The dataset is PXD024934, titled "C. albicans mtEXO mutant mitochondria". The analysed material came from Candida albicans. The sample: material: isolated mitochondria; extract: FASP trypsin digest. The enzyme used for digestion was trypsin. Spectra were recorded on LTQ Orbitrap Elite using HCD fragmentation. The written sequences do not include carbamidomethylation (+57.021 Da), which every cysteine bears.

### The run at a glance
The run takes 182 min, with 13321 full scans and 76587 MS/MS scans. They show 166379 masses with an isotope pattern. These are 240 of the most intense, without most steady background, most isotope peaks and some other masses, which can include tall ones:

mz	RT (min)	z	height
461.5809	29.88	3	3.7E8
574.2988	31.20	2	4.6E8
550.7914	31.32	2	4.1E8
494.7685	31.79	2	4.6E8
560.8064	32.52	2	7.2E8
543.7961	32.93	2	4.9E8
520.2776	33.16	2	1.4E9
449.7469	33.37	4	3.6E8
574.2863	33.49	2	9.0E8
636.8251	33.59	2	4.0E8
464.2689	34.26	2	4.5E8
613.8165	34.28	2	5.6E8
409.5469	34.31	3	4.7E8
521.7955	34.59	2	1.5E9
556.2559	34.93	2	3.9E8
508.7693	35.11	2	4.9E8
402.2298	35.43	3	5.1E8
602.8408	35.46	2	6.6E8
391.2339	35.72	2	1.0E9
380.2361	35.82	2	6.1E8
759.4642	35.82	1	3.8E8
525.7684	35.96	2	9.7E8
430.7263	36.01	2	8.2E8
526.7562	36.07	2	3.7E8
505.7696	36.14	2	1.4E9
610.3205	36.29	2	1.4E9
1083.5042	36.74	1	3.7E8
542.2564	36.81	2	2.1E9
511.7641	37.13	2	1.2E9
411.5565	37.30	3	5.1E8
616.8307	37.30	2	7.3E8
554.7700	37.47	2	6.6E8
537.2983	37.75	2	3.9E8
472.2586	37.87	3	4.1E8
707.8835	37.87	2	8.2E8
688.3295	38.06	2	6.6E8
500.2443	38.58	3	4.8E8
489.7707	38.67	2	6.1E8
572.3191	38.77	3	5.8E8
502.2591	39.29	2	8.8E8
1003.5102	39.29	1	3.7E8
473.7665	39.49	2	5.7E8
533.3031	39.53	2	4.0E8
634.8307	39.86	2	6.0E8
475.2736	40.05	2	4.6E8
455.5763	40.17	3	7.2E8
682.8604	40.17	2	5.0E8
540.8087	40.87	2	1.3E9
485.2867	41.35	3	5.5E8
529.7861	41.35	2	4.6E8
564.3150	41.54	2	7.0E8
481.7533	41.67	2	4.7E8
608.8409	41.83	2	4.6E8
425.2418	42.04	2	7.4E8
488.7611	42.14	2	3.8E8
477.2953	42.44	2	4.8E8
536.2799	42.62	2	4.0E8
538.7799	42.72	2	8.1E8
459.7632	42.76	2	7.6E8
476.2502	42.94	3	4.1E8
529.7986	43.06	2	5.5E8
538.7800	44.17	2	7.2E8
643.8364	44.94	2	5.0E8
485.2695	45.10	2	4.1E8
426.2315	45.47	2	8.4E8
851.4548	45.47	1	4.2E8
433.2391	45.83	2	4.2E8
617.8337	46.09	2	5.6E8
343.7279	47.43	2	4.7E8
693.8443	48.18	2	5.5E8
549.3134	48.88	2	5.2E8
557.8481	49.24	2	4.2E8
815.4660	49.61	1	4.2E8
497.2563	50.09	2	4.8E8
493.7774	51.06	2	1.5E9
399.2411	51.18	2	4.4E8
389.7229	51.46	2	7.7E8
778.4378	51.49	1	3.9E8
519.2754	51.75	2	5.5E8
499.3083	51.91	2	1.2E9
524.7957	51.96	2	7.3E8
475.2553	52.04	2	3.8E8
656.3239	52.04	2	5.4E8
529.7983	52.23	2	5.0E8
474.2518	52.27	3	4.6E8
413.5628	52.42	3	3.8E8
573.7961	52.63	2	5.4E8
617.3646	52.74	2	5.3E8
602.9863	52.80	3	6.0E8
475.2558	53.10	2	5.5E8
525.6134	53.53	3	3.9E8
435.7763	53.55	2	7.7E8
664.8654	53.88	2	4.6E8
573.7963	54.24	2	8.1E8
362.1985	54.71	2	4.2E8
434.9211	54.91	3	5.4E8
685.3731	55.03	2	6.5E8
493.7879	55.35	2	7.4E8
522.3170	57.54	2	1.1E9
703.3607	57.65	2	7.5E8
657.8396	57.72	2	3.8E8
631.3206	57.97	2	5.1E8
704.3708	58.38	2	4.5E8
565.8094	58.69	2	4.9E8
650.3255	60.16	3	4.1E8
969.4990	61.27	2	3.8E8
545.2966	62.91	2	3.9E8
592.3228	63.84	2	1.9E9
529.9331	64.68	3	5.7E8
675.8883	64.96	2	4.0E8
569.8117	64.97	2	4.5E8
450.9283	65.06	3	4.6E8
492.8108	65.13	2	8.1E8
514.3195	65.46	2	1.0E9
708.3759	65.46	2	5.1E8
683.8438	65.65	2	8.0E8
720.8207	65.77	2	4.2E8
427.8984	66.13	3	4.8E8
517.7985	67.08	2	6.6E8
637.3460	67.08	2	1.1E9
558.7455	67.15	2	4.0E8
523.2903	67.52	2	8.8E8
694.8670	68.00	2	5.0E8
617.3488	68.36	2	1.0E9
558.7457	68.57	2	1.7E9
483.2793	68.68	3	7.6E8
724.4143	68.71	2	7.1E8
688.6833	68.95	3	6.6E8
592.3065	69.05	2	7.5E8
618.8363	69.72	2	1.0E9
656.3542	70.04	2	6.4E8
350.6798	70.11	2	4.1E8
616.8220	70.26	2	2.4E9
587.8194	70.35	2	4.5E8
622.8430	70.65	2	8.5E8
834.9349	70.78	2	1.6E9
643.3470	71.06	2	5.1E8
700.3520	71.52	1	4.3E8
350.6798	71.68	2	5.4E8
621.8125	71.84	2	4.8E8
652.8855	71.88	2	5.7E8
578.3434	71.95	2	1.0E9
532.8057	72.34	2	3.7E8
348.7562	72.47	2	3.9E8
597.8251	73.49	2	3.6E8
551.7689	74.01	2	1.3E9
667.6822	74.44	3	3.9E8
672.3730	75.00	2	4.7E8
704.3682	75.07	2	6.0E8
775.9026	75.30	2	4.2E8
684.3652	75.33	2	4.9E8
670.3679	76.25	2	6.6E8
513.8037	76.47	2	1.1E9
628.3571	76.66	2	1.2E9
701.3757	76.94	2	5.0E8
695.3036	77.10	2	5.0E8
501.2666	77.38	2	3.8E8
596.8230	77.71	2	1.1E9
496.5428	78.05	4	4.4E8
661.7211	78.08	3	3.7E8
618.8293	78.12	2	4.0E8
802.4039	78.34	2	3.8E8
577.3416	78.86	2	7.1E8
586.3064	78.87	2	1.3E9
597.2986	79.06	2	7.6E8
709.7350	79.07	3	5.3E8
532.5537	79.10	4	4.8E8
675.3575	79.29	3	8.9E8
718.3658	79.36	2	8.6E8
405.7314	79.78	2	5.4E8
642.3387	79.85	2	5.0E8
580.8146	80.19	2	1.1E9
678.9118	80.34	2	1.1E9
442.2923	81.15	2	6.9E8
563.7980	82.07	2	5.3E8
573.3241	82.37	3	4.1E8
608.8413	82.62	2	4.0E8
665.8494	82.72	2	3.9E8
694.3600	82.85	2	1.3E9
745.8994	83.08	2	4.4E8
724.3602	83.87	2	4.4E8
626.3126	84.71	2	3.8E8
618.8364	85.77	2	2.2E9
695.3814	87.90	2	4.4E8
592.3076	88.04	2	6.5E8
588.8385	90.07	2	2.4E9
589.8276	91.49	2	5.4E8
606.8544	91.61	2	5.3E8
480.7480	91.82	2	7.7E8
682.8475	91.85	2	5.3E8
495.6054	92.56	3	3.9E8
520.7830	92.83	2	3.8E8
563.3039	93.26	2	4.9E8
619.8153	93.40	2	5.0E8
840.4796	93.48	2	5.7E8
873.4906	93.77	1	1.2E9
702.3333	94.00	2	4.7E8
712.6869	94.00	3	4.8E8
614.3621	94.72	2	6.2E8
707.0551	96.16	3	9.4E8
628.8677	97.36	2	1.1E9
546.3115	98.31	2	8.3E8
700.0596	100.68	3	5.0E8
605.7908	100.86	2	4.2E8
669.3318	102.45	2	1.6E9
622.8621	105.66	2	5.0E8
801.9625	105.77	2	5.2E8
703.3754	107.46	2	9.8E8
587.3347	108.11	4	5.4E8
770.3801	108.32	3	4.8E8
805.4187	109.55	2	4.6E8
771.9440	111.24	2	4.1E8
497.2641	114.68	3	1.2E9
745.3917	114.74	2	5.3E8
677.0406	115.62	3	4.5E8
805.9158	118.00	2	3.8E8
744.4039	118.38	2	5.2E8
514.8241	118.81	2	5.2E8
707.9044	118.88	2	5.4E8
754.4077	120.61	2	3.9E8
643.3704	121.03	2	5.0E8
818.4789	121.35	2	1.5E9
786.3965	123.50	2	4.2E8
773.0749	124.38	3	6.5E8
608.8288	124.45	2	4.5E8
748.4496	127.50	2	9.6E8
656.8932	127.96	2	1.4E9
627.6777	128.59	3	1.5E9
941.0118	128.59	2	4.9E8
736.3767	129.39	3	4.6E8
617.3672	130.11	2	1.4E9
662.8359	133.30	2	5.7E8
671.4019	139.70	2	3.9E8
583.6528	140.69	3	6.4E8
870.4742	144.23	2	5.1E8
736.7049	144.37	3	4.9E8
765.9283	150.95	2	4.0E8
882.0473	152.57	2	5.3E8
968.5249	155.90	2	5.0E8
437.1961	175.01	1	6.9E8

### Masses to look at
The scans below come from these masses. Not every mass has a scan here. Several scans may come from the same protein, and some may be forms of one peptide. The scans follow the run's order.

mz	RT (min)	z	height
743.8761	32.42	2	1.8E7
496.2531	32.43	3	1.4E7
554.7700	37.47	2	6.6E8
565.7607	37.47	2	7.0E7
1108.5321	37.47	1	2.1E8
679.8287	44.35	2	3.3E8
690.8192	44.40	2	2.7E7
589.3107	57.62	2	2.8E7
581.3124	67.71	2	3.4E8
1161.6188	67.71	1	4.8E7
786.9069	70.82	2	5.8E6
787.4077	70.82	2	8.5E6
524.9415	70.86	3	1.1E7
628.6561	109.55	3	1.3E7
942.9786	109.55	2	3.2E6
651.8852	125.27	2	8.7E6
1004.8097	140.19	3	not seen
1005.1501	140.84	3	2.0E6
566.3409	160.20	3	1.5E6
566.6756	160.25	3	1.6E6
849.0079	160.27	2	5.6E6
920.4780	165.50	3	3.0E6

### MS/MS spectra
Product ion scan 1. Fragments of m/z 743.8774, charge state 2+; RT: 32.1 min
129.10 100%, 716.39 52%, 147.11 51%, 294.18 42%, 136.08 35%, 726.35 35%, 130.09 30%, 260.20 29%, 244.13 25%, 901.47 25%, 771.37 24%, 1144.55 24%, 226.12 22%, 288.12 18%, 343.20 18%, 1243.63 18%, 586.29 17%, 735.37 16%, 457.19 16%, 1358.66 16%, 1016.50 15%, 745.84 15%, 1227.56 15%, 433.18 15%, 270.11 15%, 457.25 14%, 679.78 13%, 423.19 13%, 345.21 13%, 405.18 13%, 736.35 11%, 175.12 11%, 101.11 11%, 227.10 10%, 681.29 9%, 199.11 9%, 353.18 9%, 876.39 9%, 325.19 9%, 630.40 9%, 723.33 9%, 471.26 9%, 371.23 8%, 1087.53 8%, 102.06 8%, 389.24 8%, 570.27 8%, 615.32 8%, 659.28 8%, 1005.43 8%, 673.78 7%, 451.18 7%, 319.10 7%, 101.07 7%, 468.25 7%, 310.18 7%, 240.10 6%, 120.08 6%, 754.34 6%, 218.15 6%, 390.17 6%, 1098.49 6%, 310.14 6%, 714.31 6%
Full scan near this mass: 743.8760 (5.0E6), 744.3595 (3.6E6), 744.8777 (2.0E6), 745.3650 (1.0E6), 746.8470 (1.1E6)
Assignment: KDVGADGQPTEELK (prob. 0.99)
Protein: TMEM205-like domain-containing protein (CAALFM_C113190WA, A0A1D8PFM0)
Ions assigned: 129.10: y1-H2O, 716.39: y6, 147.11: y1, 130.09: y1-NH3, 260.20: y2, 244.13: b2, 901.47: y8, 771.37: b8, 1144.55: y11, 226.12: b2-H2O, 343.20: b3, 1243.63: y12, 586.29: b6, 735.37: precursor-NH3 2+, 457.19: int. PTEE, 1358.66: y13, 1016.50: y9, 1227.56: b12, 101.11: a1, 227.10: b2-NH3, 199.11: int. PT, 325.19: b3-H2O, 471.26: b5, 371.23: y3-H2O, 1087.53: y10, 102.06: immonium E, 389.24: y3, 101.07: immonium Q, 754.34: b8-NH3

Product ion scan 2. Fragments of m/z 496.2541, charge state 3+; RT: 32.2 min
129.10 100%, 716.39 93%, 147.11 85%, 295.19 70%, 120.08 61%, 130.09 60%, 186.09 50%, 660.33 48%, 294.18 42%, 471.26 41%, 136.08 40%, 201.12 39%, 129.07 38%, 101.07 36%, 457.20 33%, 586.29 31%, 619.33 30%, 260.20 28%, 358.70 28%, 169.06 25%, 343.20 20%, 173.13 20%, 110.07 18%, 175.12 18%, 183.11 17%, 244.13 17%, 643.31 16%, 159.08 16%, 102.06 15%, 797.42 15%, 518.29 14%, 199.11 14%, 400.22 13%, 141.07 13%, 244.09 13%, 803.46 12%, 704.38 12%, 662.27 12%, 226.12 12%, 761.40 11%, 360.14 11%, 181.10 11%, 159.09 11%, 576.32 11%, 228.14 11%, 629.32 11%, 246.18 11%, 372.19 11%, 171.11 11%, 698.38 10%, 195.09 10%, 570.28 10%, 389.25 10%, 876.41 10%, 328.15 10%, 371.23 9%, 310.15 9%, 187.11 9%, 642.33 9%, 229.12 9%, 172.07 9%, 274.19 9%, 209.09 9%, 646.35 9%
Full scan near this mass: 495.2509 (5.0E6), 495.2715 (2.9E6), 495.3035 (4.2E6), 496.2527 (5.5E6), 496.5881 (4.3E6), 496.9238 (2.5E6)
Same neutral mass as scan 1, at another charge and at about the same time. The peaks in common include scan 1's b2, b3, b5, b6, y1, y2, y3 and y6.
Assignment: KDVGADGQPTEELK (prob. 0.99)
Protein: TMEM205-like domain-containing protein (CAALFM_C113190WA, A0A1D8PFM0)
Ions assigned: 129.10: y1-H2O, 716.39: y6, 147.11: y1, 130.09: y1-NH3, 471.26: b5, 101.07: immonium Q, 457.20: int. PTEE, 586.29: b6, 619.33: y5, 260.20: y2, 358.70: y6 2+, 343.20: b3, 244.13: b2, 643.31: b7, 102.06: immonium E, 518.29: y4, 400.22: b4, 244.09: int. GAD, 226.12: b2-H2O, 360.14: int. TEE, 228.14: int. VGA, 698.38: y6-H2O, 570.28: int. PTEEL, 389.25: y3, 328.15: int. PTE, 371.23: y3-H2O

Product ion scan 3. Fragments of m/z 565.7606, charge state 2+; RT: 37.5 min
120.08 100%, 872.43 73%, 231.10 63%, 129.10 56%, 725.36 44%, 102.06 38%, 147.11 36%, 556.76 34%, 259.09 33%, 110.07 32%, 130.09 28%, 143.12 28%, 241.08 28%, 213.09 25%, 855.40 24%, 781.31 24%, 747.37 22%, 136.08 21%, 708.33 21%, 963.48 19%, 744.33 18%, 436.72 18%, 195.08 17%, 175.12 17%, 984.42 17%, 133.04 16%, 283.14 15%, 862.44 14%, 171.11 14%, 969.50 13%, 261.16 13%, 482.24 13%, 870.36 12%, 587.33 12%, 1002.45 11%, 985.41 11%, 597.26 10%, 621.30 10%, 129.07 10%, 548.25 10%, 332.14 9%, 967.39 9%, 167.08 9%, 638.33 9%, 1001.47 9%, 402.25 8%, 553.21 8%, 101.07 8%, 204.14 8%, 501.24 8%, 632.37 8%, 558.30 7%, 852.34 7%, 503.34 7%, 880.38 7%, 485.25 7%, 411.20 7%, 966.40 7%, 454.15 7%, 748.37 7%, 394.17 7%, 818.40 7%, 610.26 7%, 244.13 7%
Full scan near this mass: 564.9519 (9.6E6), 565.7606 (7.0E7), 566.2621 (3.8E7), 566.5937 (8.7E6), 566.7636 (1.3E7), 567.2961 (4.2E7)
Assignment: unassigned

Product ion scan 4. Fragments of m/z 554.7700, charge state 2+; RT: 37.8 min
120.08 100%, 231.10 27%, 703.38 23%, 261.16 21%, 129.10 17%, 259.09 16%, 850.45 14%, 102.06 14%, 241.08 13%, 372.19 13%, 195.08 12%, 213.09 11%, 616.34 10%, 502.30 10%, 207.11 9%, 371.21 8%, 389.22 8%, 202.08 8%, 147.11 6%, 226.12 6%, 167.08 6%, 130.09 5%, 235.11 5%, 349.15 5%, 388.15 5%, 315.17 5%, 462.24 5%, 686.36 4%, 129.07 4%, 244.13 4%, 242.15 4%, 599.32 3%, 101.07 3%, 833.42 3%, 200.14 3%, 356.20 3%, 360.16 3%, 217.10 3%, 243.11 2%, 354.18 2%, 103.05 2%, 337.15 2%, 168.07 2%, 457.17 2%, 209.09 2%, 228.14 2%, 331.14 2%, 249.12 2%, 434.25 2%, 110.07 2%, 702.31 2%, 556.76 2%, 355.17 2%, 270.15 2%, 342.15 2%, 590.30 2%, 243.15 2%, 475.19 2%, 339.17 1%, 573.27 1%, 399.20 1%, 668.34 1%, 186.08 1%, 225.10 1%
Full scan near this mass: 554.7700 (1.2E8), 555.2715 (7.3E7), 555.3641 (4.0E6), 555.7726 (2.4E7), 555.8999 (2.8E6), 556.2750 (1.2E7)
Assignment: EEFSNLQNK (prob. 0.99)
Protein: TMEM205-like domain-containing protein (CAALFM_C113190WA, A0A1D8PFM0)
Ions assigned: 120.08: immonium F, 231.10: a2, 703.38: y6, 261.16: y2, 129.10: y1-H2O, 259.09: b2, 850.45: y7, 102.06: a1, 241.08: b2-H2O, 372.19: y3-NH3, 616.34: y5, 502.30: y4, 207.11: int. FS-CO, 371.21: y3-H2O, 389.22: y3, 202.08: int. SN, 147.11: y1, 130.09: y1-NH3, 235.11: int. FS, 349.15: int. FSN, 388.15: b3-H2O, 315.17: int. SNL, 462.24: int. FSNL, 686.36: y6-NH3, 244.13: y2-NH3, 242.15: int. LQ, 599.32: y5-NH3, 101.07: immonium Q, 833.42: y7-NH3, 200.14: int. NL-CO, 217.10: int. FS-H2O, 243.11: int. QN, 228.14: int. NL, 331.14: int. FSN-H2O, 702.31: b6-H2O, 243.15: y2-H2O, 475.19: b4-H2O

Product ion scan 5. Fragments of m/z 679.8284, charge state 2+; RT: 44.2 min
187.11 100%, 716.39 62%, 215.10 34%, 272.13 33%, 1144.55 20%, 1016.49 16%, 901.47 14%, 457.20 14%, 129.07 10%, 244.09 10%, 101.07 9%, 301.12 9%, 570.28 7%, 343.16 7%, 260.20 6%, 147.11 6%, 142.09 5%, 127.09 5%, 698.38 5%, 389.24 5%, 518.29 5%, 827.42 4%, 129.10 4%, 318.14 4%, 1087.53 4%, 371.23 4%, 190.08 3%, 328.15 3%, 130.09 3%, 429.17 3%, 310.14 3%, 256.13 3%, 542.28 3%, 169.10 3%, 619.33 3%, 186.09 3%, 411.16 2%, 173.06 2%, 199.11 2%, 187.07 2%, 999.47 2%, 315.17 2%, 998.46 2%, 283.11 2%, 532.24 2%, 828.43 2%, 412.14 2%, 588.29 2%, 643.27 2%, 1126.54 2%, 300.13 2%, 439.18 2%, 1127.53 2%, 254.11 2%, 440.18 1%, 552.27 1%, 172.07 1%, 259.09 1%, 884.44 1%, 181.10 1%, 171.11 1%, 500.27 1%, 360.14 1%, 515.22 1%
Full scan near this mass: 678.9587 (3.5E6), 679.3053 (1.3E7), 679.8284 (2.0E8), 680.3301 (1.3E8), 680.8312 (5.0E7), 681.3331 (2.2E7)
Against scan 1, the neutral mass is about 128.10 Da lighter. Shared peaks include scan 1's y1, y2, y3, y6, y8, y9, y10 and y11. Shifted by that mass: that scan's b3 to 215.10 (b2 here), b5 to 343.16 (b4 here), b8 to 643.27 (b7 here).
Assignment: DVGADGQPTEELK (prob. 0.99)
Protein: TMEM205-like domain-containing protein (CAALFM_C113190WA, A0A1D8PFM0)
Ions assigned: 187.11: a2, 716.39: y6, 215.10: b2, 272.13: b3, 1144.55: y11, 1016.49: y9, 901.47: y8, 457.20: int. PTEE, 129.07: int. GA, 244.09: int. GAD, 101.07: immonium Q, 301.12: int. DGQ, 570.28: int. PTEEL, 343.16: b4, 260.20: y2, 147.11: y1, 698.38: y6-H2O, 389.24: y3, 518.29: y4, 827.42: y7-NH3, 129.10: y1-H2O, 1087.53: y10, 371.23: y3-H2O, 328.15: int. PTE, 130.09: y1-NH3, 310.14: int. PTE-H2O, 619.33: y5, 186.09: int. GQ, 173.06: int. DG, 199.11: int. PT, 187.07: int. AD, 999.47: y9-NH3, 315.17: a4, 643.27: b7, 1126.54: y11-H2O, 1127.53: y11-NH3, 254.11: b3-H2O, 440.18: b5-H2O, 259.09: int. EE, 884.44: y8-NH3, 181.10: int. PT-H2O, 171.11: int. PT-CO, 500.27: y4-H2O, 360.14: int. TEE, 515.22: b6

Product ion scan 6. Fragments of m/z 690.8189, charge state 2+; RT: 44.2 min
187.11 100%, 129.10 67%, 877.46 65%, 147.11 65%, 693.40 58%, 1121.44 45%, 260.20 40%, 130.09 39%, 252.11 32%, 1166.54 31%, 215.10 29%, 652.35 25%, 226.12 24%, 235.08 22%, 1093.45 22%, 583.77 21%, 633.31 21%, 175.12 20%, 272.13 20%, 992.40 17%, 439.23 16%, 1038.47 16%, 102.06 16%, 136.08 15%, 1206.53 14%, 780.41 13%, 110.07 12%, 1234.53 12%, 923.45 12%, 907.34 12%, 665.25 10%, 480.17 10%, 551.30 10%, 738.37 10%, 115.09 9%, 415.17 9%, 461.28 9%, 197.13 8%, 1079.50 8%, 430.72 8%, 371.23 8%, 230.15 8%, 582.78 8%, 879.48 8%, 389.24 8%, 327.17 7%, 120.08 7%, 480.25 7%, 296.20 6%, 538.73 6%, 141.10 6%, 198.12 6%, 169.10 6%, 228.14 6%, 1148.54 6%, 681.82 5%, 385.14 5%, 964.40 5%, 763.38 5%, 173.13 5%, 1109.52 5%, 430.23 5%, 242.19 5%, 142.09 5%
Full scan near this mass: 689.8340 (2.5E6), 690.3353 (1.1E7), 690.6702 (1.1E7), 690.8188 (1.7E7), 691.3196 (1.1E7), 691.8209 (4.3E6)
Compared with scan 5, the neutral mass is about 21.98 Da heavier. Shared peaks include that scan's b2, b3, y1, y2 and y3. Moved by the same mass: that scan's b7 to 665.25, y9 to 1038.47, y10 to 1109.52, y11 to 1166.54.
Assignment: DVGADGQPTEELK with a sodium ion in place of a proton (+21.982 Da) (unlocalised) (prob. 0.90)
Protein: TMEM205-like domain-containing protein (CAALFM_C113190WA, A0A1D8PFM0)
Ions assigned: 187.11: a2, 129.10: y1-H2O, 147.11: y1, 1121.44: b11, 260.20: y2, 130.09: y1-NH3, 1166.54: y11, 215.10: b2, 226.12: int. QP, 1093.45: a11, 583.77: y11 2+, 633.31: y12 2+, 272.13: b3, 992.40: b10, 1038.47: y9, 102.06: immonium E, 1206.53: a12, 1234.53: b12, 665.25: b7, 480.17: b5, 371.23: y3-H2O, 389.24: y3, 327.17: int. QPT, 198.12: int. QP-CO, 228.14: int. VGA, 681.82: precursor-H2O 2+, 964.40: a10, 1109.52: y10, 242.19: y2-H2O

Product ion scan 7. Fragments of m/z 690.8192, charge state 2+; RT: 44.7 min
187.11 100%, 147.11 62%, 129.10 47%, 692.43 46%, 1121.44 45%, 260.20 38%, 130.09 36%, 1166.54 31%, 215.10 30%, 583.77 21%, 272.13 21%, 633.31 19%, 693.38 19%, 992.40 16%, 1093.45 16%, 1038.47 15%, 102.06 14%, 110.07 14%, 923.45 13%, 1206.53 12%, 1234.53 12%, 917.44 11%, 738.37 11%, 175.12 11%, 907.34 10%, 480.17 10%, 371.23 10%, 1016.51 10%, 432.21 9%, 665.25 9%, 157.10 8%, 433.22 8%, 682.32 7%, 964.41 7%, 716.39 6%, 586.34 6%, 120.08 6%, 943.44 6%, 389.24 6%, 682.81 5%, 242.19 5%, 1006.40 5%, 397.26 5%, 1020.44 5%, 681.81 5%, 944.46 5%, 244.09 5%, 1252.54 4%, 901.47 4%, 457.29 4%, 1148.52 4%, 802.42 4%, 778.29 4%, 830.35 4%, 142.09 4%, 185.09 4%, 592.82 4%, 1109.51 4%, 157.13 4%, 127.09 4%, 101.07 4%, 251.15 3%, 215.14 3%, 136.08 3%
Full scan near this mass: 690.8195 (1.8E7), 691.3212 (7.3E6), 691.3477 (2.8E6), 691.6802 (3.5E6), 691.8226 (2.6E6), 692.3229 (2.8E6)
Assignment: not identified

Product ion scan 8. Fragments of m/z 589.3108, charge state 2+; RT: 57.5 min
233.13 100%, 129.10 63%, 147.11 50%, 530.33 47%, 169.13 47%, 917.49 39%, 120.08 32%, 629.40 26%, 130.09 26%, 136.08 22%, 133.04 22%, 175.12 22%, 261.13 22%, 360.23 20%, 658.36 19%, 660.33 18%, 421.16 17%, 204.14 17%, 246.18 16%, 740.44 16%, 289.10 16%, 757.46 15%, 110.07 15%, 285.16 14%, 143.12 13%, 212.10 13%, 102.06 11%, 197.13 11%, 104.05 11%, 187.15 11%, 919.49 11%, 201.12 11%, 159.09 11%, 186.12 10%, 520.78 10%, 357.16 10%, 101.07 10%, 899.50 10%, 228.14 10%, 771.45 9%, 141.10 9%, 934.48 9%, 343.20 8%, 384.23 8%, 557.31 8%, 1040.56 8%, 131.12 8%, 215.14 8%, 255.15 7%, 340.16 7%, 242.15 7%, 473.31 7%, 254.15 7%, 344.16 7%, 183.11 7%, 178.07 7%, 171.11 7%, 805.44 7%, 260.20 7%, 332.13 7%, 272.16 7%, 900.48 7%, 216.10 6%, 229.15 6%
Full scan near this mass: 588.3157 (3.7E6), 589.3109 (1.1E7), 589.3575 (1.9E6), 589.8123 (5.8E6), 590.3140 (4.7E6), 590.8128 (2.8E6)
Assignment: M[+15.9949]LCQVGLNVK (prob. 0.99)
Protein: TMEM205-like domain-containing protein (CAALFM_C113190WA, A0A1D8PFM0)
Ions assigned: 233.13: a2, 129.10: y1-H2O, 147.11: y1, 530.33: y5, 917.49: y8, 629.40: y6, 130.09: y1-NH3, 133.04: immonium C(cam), 261.13: b2, 360.23: y3, 421.16: b3, 246.18: y2, 740.44: y7-NH3, 289.10: int. CQ, 757.46: y7, 285.16: int. QVG, 143.12: int. GL-CO, 197.13: b2-CH4SO, 104.05: immonium M, 357.16: b3-CH4SO, 101.07: immonium Q, 228.14: int. QV, 343.20: y3-NH3, 384.23: int. VGLN, 557.31: precursor-CH4SO 2+, 473.31: y4, 171.11: int. GL, 229.15: y2-NH3

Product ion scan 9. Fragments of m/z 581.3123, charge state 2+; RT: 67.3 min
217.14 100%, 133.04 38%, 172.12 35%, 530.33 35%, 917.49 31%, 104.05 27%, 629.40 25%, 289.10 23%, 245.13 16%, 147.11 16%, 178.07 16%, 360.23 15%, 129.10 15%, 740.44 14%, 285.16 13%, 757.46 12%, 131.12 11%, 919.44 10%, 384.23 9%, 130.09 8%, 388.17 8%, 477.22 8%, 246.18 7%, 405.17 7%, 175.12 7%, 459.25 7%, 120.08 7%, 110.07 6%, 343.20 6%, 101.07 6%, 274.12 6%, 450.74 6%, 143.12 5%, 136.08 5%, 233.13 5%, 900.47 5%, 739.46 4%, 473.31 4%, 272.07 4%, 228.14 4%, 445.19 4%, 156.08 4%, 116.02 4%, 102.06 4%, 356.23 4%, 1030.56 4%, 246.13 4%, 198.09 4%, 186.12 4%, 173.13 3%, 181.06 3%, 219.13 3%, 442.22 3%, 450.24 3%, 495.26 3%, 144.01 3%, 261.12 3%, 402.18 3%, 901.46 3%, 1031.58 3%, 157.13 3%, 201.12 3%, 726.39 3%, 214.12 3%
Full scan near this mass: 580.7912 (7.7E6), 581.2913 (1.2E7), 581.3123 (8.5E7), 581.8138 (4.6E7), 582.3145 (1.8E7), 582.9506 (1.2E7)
Against scan 8, the neutral mass is about 16.00 Da lighter. Recurring here: scan 8's y1, y2, y3, y4, y5, y6, y7 and y8. Shifted by that mass: scan 8's b2 to 245.13, b3 to 405.17.
Assignment: MLCQVGLNVK (prob. 0.99)
Protein: TMEM205-like domain-containing protein (CAALFM_C113190WA, A0A1D8PFM0)
Ions assigned: 217.14: a2, 133.04: immonium C(cam), 530.33: y5, 917.49: y8, 104.05: immonium M, 629.40: y6, 289.10: int. CQ, 245.13: b2, 147.11: y1, 360.23: y3, 129.10: y1-H2O, 740.44: y7-NH3, 285.16: int. QVG, 757.46: y7, 384.23: int. VGLN, 130.09: y1-NH3, 388.17: int. CQV, 246.18: y2, 405.17: b3, 459.25: y8 2+, 343.20: y3-NH3, 101.07: immonium Q, 274.12: int. LC, 450.74: y8-NH3 2+, 900.47: y8-NH3, 473.31: y4, 228.14: int. QV, 445.19: int. CQVG, 246.13: int. LC-CO, 186.12: int. NV-CO, 402.18: int. LCQ, 214.12: int. NV

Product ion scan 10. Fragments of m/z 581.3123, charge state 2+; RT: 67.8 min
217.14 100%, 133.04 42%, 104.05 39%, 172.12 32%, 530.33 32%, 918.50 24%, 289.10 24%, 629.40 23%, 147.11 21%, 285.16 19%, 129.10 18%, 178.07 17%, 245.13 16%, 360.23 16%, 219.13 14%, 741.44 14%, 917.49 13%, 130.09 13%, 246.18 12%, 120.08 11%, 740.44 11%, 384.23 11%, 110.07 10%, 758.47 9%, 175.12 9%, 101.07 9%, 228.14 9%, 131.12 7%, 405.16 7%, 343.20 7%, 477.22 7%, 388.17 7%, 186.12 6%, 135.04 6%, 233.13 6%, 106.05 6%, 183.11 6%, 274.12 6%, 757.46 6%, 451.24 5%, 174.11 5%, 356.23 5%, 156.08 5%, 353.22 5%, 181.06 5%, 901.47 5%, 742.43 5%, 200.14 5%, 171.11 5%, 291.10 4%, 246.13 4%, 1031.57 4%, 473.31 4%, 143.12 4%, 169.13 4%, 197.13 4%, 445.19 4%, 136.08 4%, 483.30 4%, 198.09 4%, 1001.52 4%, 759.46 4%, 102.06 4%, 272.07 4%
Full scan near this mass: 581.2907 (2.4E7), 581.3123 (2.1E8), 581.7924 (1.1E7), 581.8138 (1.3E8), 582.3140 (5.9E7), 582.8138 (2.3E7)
Same precursor as scan 9 and at about the same time. Recurring here: that scan's y1, y2, y3, y4, y5, y6, y7 and y8.
Assignment: MLCQVGLNVK (prob. 0.99)
Protein: TMEM205-like domain-containing protein (CAALFM_C113190WA, A0A1D8PFM0)
Ions assigned: 217.14: a2, 133.04: immonium C(cam), 104.05: immonium M, 530.33: y5, 289.10: int. CQ, 629.40: y6, 147.11: y1, 285.16: int. QVG, 129.10: y1-H2O, 245.13: b2, 360.23: y3, 917.49: y8, 130.09: y1-NH3, 246.18: y2, 740.44: y7-NH3, 384.23: int. VGLN, 101.07: immonium Q, 228.14: int. QV, 405.16: b3, 343.20: y3-NH3, 388.17: int. CQV, 274.12: int. LC, 757.46: y7, 200.14: int. QV-CO, 171.11: int. GL, 473.31: y4, 143.12: int. GL-CO, 445.19: int. CQVG

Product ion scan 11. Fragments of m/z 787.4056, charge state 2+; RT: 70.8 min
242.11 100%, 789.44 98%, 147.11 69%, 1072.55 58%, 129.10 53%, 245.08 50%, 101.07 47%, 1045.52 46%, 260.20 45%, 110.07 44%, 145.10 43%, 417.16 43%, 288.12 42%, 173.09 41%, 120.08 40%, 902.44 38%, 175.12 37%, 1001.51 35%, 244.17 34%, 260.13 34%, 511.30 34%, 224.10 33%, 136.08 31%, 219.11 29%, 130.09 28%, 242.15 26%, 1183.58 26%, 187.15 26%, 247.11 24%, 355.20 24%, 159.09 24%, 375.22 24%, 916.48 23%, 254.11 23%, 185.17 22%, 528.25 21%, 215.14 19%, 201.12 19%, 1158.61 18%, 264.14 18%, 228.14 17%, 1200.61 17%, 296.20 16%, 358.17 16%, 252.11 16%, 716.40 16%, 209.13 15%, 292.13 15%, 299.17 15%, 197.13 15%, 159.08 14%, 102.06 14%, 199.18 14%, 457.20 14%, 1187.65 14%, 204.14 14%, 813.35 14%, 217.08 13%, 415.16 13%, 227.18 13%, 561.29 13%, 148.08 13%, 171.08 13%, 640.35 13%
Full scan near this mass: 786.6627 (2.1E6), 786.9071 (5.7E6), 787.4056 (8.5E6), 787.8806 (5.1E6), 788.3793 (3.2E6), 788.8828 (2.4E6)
Assignment: ASTLQAVDFEHNIK picked at isotope +1 (prob. 0.99)
Protein: mRNA-binding ribosome synthesis protein (NOC2, Q59M49)
Ions assigned: 242.11: b3-H2O, 147.11: y1, 1072.55: y9, 129.10: y1-H2O, 101.07: immonium Q, 260.20: y2, 110.07: immonium H, 120.08: immonium F, 902.44: y7, 1001.51: y8, 260.13: b3, 511.30: y4, 130.09: y1-NH3, 1183.58: y10-NH3, 355.20: b4-H2O, 1200.61: y10, 299.17: int. QAV, 159.08: b2, 102.06: immonium E, 640.35: y5

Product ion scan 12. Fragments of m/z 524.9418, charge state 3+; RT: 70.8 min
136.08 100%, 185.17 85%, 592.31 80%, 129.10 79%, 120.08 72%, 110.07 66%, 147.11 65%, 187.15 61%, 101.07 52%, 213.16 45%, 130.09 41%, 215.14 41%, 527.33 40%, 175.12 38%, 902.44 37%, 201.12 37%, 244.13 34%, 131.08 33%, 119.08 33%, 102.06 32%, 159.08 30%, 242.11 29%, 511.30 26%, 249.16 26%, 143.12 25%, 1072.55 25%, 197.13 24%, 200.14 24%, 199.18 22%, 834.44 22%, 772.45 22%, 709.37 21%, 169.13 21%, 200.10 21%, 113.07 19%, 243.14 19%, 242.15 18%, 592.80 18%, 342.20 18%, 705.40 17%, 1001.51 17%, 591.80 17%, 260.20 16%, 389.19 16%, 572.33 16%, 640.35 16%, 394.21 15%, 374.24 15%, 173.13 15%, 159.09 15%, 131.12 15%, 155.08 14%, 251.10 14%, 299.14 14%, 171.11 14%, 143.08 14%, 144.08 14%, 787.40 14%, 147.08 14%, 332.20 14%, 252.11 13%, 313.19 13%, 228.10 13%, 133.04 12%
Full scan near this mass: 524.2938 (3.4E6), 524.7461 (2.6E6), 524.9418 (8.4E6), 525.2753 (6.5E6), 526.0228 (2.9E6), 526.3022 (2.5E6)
Assignment: ASTLQAVDFEHNIK (prob. 0.99)
Protein: mRNA-binding ribosome synthesis protein (NOC2, Q59M49)
Ions assigned: 129.10: y1-H2O, 120.08: immonium F, 110.07: immonium H, 147.11: y1, 101.07: immonium Q, 130.09: y1-NH3, 902.44: y7, 131.08: a2, 102.06: immonium E, 159.08: b2, 242.11: b3-H2O, 511.30: y4, 1072.55: y9, 1001.51: y8, 591.80: y10-H2O 2+, 260.20: y2, 640.35: y5, 394.21: y6 2+, 374.24: y3, 787.40: y6, 313.19: int. LQA

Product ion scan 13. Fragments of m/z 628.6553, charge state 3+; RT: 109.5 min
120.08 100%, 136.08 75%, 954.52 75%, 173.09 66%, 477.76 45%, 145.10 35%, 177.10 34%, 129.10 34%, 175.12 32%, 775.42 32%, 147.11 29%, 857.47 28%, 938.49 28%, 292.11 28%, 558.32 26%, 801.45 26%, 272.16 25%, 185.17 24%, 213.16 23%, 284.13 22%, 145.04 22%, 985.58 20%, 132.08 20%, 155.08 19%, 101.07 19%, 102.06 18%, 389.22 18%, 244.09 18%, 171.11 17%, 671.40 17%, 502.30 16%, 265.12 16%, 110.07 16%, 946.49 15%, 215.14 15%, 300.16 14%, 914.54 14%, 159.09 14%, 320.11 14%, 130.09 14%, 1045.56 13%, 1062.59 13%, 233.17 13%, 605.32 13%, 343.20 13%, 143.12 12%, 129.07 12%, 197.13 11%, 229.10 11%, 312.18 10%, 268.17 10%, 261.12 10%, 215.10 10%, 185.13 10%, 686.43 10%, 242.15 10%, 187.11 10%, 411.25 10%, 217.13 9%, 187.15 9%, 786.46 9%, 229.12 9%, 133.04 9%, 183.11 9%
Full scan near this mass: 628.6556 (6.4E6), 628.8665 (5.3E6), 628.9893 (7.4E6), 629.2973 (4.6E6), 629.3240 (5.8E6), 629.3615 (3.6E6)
Assignment: AGDQCLATLPGEIFVHR (prob. 0.99)
Protein: Carbonic anhydrase (NCE103, Q5AJ71)
Ions assigned: 120.08: immonium F, 954.52: y8, 477.76: y8 2+, 175.12: y1, 857.47: y7, 558.32: y4, 284.13: int. PGE, 101.07: a2, 102.06: immonium E, 244.09: b3, 671.40: y5, 110.07: immonium H, 300.16: int. GEI, 129.07: b2, 312.18: y2, 268.17: int. LPG, 411.25: y3, 133.04: immonium C(cam)
Further peaks fit a co-eluting peptide: TAVALDAILNQK (2+), giving 147.11: y1, 173.09: b2, 272.16: b3, 343.20: b4, 389.22: y3, 502.30: y4, 686.43: y6, 801.45: y7, 914.54: y8, 985.58: y9

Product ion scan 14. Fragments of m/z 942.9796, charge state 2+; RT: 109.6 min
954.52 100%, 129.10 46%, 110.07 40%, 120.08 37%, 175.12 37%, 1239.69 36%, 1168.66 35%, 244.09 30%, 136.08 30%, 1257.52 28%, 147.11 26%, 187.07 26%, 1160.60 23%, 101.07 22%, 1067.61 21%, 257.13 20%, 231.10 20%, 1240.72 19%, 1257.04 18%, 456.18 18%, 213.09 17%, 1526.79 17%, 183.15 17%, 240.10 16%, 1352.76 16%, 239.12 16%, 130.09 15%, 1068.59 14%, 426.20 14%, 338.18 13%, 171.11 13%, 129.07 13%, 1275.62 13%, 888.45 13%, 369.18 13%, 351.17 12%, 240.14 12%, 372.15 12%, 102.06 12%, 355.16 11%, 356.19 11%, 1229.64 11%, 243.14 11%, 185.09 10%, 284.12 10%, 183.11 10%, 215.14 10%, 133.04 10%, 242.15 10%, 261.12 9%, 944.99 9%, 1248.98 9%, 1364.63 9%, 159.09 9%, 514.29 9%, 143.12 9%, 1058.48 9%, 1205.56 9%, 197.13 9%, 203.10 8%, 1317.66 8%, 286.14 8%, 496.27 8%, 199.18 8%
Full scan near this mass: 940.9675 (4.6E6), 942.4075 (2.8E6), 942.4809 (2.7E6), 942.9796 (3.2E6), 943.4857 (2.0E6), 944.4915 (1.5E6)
Assignment: AGDQCLATLPGEIFVHR picked at isotope +1 (prob. 0.99)
Protein: Carbonic anhydrase (NCE103, Q5AJ71)
Ions assigned: 954.52: y8, 110.07: immonium H, 120.08: immonium F, 175.12: y1, 1239.69: y11, 1168.66: y10, 244.09: b3, 101.07: a2, 1067.61: y9, 129.07: b2, 372.15: b4, 102.06: immonium E, 284.12: int. PGE, 133.04: immonium C(cam)

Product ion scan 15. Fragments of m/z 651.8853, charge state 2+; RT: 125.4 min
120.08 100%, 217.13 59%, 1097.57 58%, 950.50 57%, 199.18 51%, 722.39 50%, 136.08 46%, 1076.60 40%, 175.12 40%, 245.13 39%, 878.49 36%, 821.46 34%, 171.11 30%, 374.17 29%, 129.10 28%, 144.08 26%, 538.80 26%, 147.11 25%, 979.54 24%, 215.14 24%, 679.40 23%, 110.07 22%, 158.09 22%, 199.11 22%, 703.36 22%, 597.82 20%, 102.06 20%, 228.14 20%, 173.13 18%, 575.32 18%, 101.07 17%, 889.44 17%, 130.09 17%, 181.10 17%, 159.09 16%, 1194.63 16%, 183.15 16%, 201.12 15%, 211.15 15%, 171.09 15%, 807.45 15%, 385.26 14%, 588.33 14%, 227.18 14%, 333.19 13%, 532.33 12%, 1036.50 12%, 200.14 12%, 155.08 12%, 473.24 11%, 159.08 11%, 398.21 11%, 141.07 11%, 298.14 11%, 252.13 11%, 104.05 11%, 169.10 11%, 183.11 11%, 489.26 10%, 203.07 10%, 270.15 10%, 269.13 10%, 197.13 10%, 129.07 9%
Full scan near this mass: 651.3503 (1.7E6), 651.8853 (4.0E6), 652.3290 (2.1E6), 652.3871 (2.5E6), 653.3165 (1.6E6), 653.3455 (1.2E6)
Assignment: LIPTAQFFPLR (prob. 0.99)
Protein: mRNA-binding ribosome synthesis protein (NOC2, Q59M49)
Ions assigned: 120.08: immonium F, 199.18: a2, 1076.60: y9, 175.12: y1, 878.49: y7, 538.80: y9 2+, 979.54: y8, 679.40: y5, 158.09: y1-NH3, 101.07: immonium Q, 807.45: y6, 385.26: y3, 227.18: b2, 532.33: y4, 398.21: int. PTAQ, 252.13: int. PTA-H2O, 270.15: int. PTA

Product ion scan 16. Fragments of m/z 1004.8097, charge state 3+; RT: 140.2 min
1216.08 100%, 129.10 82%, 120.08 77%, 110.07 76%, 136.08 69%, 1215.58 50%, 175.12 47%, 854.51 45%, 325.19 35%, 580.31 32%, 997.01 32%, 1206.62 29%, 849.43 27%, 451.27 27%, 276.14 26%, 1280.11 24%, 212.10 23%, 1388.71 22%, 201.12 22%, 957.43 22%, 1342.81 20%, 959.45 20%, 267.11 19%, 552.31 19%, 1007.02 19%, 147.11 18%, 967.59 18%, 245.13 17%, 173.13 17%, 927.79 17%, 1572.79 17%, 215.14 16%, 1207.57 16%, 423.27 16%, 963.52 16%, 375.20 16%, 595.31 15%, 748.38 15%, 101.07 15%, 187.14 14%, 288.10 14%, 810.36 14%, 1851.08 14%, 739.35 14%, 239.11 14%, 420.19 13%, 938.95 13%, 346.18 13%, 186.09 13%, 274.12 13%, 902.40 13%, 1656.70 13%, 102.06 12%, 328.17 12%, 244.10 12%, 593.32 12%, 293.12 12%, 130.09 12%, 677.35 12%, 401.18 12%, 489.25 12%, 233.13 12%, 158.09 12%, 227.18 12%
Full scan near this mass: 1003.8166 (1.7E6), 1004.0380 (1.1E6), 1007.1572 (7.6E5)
Assignment: VSSGNHNNFPFTLSSESTLQDFLNNNK picked at isotope +1 (prob. 0.70); alternatively VSSGNHNNFPFTLSSESTLQ[+0.9840]DFLNNNK (prob. 0.10)
A deamidated peptide is hard to tell from a heavier isotope of the unmodified one.
Protein: Carbonic anhydrase (NCE103, Q5AJ71), if the peptide is right
Ions assigned for the leading candidate: 1216.08: y21 2+ isotope, 129.10: y1-H2O, 120.08: immonium F, 110.07: immonium H, 1215.58: y21 2+, 1206.62: y10, 957.43: b9, 147.11: y1, 245.13: y4 2+, 375.20: y3, 595.31: y10-NH3 2+, 101.07: immonium Q, 810.36: b8, 346.18: int. PFT, 102.06: immonium E, 328.17: int. PFT-H2O, 130.09: y1-NH3, 489.25: y4

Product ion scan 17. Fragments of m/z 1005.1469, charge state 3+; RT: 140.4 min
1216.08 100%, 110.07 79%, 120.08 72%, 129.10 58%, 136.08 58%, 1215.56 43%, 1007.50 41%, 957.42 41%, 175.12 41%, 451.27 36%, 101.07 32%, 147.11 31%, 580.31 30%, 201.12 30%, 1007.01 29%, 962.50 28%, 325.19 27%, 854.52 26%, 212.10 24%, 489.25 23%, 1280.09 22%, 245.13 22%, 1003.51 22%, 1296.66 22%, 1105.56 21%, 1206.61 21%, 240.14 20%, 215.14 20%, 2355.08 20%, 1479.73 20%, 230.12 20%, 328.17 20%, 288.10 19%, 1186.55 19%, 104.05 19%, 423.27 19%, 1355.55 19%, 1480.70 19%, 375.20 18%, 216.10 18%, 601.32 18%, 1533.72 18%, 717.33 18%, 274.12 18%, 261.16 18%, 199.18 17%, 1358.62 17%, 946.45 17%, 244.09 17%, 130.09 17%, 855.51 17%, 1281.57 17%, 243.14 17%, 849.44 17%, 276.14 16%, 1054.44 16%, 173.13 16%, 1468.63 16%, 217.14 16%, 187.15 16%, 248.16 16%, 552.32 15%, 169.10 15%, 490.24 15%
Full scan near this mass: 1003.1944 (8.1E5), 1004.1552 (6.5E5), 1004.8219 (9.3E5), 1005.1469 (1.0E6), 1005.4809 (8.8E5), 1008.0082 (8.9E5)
Assignment: VSSGNHNNFPFTLSSESTLQDFLNNNK picked at isotope +2 (prob. 0.90)
Protein: Carbonic anhydrase (NCE103, Q5AJ71)
Ions assigned: 110.07: immonium H, 120.08: immonium F, 129.10: y1-H2O, 1215.56: y21 2+, 957.42: b9, 101.07: immonium Q, 147.11: y1, 489.25: y4, 1105.56: y9, 1206.61: y10, 375.20: y3, 261.16: y2, 130.09: y1-NH3, 169.10: b2-H2O

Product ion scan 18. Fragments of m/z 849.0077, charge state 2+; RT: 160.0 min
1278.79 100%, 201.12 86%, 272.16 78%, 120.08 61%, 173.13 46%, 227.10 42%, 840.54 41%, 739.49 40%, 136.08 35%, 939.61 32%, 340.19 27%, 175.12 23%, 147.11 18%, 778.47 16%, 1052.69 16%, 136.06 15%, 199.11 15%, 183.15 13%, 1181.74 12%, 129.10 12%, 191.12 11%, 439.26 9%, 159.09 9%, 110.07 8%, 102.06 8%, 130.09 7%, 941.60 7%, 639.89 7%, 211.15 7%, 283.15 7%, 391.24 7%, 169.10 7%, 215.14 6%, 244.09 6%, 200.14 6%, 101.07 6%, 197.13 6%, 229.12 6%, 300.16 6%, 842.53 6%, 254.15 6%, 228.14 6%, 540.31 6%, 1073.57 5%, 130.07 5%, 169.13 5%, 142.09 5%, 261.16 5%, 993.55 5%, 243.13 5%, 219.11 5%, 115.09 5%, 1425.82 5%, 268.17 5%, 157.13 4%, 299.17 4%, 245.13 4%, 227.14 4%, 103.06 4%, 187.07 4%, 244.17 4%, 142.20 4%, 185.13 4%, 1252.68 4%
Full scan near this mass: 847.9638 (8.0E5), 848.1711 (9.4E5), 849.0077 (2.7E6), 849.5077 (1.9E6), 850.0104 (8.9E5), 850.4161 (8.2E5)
Assignment: SIAFPELVTPAVLALR (prob. 0.99)
Protein: mRNA-binding ribosome synthesis protein (NOC2, Q59M49)
Ions assigned: 1278.79: y12, 201.12: b2, 272.16: b3, 120.08: immonium F, 173.13: a2, 227.10: int. PE, 840.54: y8, 739.49: y7, 939.61: y9, 340.19: int. PEL, 175.12: y1, 1052.69: y10, 199.11: int. TP, 1181.74: y11, 191.12: int. AF-CO, 439.26: int. PELV, 102.06: immonium E, 639.89: y12 2+, 169.10: int. PA, 215.14: int. EL-CO, 254.15: b3-H2O, 540.31: int. PELVT, 243.13: int. EL, 219.11: int. AF, 268.17: int. PAV, 157.13: int. IA-CO, 245.13: int. FP, 244.17: a3, 185.13: int. IA

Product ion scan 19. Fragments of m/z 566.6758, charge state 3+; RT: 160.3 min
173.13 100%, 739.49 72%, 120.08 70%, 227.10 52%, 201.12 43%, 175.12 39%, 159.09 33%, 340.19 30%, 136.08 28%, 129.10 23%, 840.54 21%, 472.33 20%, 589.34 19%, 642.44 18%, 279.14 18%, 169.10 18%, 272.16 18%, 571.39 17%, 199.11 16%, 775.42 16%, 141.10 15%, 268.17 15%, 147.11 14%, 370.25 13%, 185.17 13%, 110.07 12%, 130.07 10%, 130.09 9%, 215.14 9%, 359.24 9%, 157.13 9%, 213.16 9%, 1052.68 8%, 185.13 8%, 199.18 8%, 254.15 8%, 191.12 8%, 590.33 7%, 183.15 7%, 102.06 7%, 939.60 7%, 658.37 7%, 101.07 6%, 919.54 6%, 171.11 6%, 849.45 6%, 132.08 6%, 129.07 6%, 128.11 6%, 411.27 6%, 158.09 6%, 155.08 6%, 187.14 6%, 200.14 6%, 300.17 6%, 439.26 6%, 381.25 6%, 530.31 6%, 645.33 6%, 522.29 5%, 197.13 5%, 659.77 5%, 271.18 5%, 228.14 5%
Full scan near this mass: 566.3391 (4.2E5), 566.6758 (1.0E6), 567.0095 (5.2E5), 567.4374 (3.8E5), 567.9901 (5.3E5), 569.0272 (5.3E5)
Assignment: SIAFPELVTPAVLALR picked at isotope +1 (prob. 0.99)
Protein: mRNA-binding ribosome synthesis protein (NOC2, Q59M49)
Ions assigned: 173.13: a2, 739.49: y7, 120.08: immonium F, 227.10: int. PE, 201.12: b2, 175.12: y1, 340.19: int. PEL, 840.54: y8, 472.33: y4, 642.44: y6, 169.10: int. PA, 272.16: b3, 571.39: y5, 199.11: int. TP, 141.10: int. PA-CO, 268.17: int. PAV, 370.25: y7 2+, 185.17: int. LV-CO, 359.24: y3, 157.13: int. IA-CO, 213.16: int. LV, 1052.68: y10, 185.13: int. IA, 254.15: b3-H2O, 102.06: immonium E, 939.60: y9, 171.11: int. AV, 411.27: int. LVTP, 158.09: y1-NH3, 439.26: int. PELV, 381.25: int. PAVL, 645.33: b6, 271.18: y2-NH3

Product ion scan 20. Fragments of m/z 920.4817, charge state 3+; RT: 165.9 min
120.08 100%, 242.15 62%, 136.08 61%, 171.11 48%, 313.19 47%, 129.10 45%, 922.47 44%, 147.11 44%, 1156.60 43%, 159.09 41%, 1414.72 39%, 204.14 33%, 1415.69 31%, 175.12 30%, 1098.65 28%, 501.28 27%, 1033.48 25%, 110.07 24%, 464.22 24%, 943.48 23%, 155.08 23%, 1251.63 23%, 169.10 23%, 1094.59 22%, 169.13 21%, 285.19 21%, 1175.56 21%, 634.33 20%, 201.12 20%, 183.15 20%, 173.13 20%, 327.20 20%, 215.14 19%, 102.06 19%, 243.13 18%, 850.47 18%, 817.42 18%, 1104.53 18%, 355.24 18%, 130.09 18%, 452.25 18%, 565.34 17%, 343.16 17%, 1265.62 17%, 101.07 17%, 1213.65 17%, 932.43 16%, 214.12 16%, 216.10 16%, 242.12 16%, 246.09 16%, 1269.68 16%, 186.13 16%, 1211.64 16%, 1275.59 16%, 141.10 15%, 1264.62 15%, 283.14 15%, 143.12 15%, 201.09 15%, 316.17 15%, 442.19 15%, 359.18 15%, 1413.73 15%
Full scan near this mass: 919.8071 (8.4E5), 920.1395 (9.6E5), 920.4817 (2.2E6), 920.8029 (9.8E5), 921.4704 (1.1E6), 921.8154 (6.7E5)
Assignment: no peptide assigned

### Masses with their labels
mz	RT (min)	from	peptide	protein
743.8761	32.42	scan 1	KDVGADGQPTEELK	TMEM205-like domain-containing protein (A0A1D8PFM0)
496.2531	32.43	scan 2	KDVGADGQPTEELK	TMEM205-like domain-containing protein (A0A1D8PFM0)
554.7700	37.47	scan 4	EEFSNLQNK	TMEM205-like domain-containing protein (A0A1D8PFM0)
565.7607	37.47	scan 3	no label	-
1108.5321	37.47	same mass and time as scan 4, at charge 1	EEFSNLQNK	TMEM205-like domain-containing protein (A0A1D8PFM0)
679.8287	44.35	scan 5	DVGADGQPTEELK	TMEM205-like domain-containing protein (A0A1D8PFM0)
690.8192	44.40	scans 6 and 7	DVGADGQPTEELK with a sodium ion in place of a proton (+21.982 Da); the site is not settled	TMEM205-like domain-containing protein (A0A1D8PFM0)
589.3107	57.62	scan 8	M[+15.9949]LCQVGLNVK	TMEM205-like domain-containing protein (A0A1D8PFM0)
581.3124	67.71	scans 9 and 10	MLCQVGLNVK	TMEM205-like domain-containing protein (A0A1D8PFM0)
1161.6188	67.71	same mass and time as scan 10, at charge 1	MLCQVGLNVK	TMEM205-like domain-containing protein (A0A1D8PFM0)
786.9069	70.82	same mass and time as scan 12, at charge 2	ASTLQAVDFEHNIK	NOC2
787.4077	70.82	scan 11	ASTLQAVDFEHNIK picked at isotope +1	NOC2
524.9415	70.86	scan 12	ASTLQAVDFEHNIK	NOC2
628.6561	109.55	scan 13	AGDQCLATLPGEIFVHR	NCE103
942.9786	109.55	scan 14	AGDQCLATLPGEIFVHR picked at isotope +1	NCE103
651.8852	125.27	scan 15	LIPTAQFFPLR	NOC2
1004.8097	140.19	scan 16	VSSGNHNNFPFTLSSESTLQDFLNNNK picked at isotope +1 (uncertain)	NCE103, if the peptide is right
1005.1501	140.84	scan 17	VSSGNHNNFPFTLSSESTLQDFLNNNK picked at isotope +2	NCE103
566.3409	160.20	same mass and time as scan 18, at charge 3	SIAFPELVTPAVLALR	NOC2
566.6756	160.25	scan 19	SIAFPELVTPAVLALR picked at isotope +1	NOC2
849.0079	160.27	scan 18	SIAFPELVTPAVLALR	NOC2
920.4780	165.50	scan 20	no label	-

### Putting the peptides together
- Scans 1, 2, 4, 5, 6, 8, 9 and 10: 4 peptides of TMEM205-like domain-containing protein (CAALFM_C113190WA, A0A1D8PFM0). These scans cover residues 1-10, 43-51 and 116-129 of its 169 residues.
- Scans 11, 12, 15, 18 and 19: 3 peptides of mRNA-binding ribosome synthesis protein (NOC2, Q59M49). These scans cover residues 489-499, 538-551 and 584-599 of its 714 residues.
- Scans 13, 14 and 17: 2 peptides of Carbonic anhydrase (NCE103, Q5AJ71). These scans cover residues 49-75 and 111-127 of its 281 residues. Scan 16 may belong here too.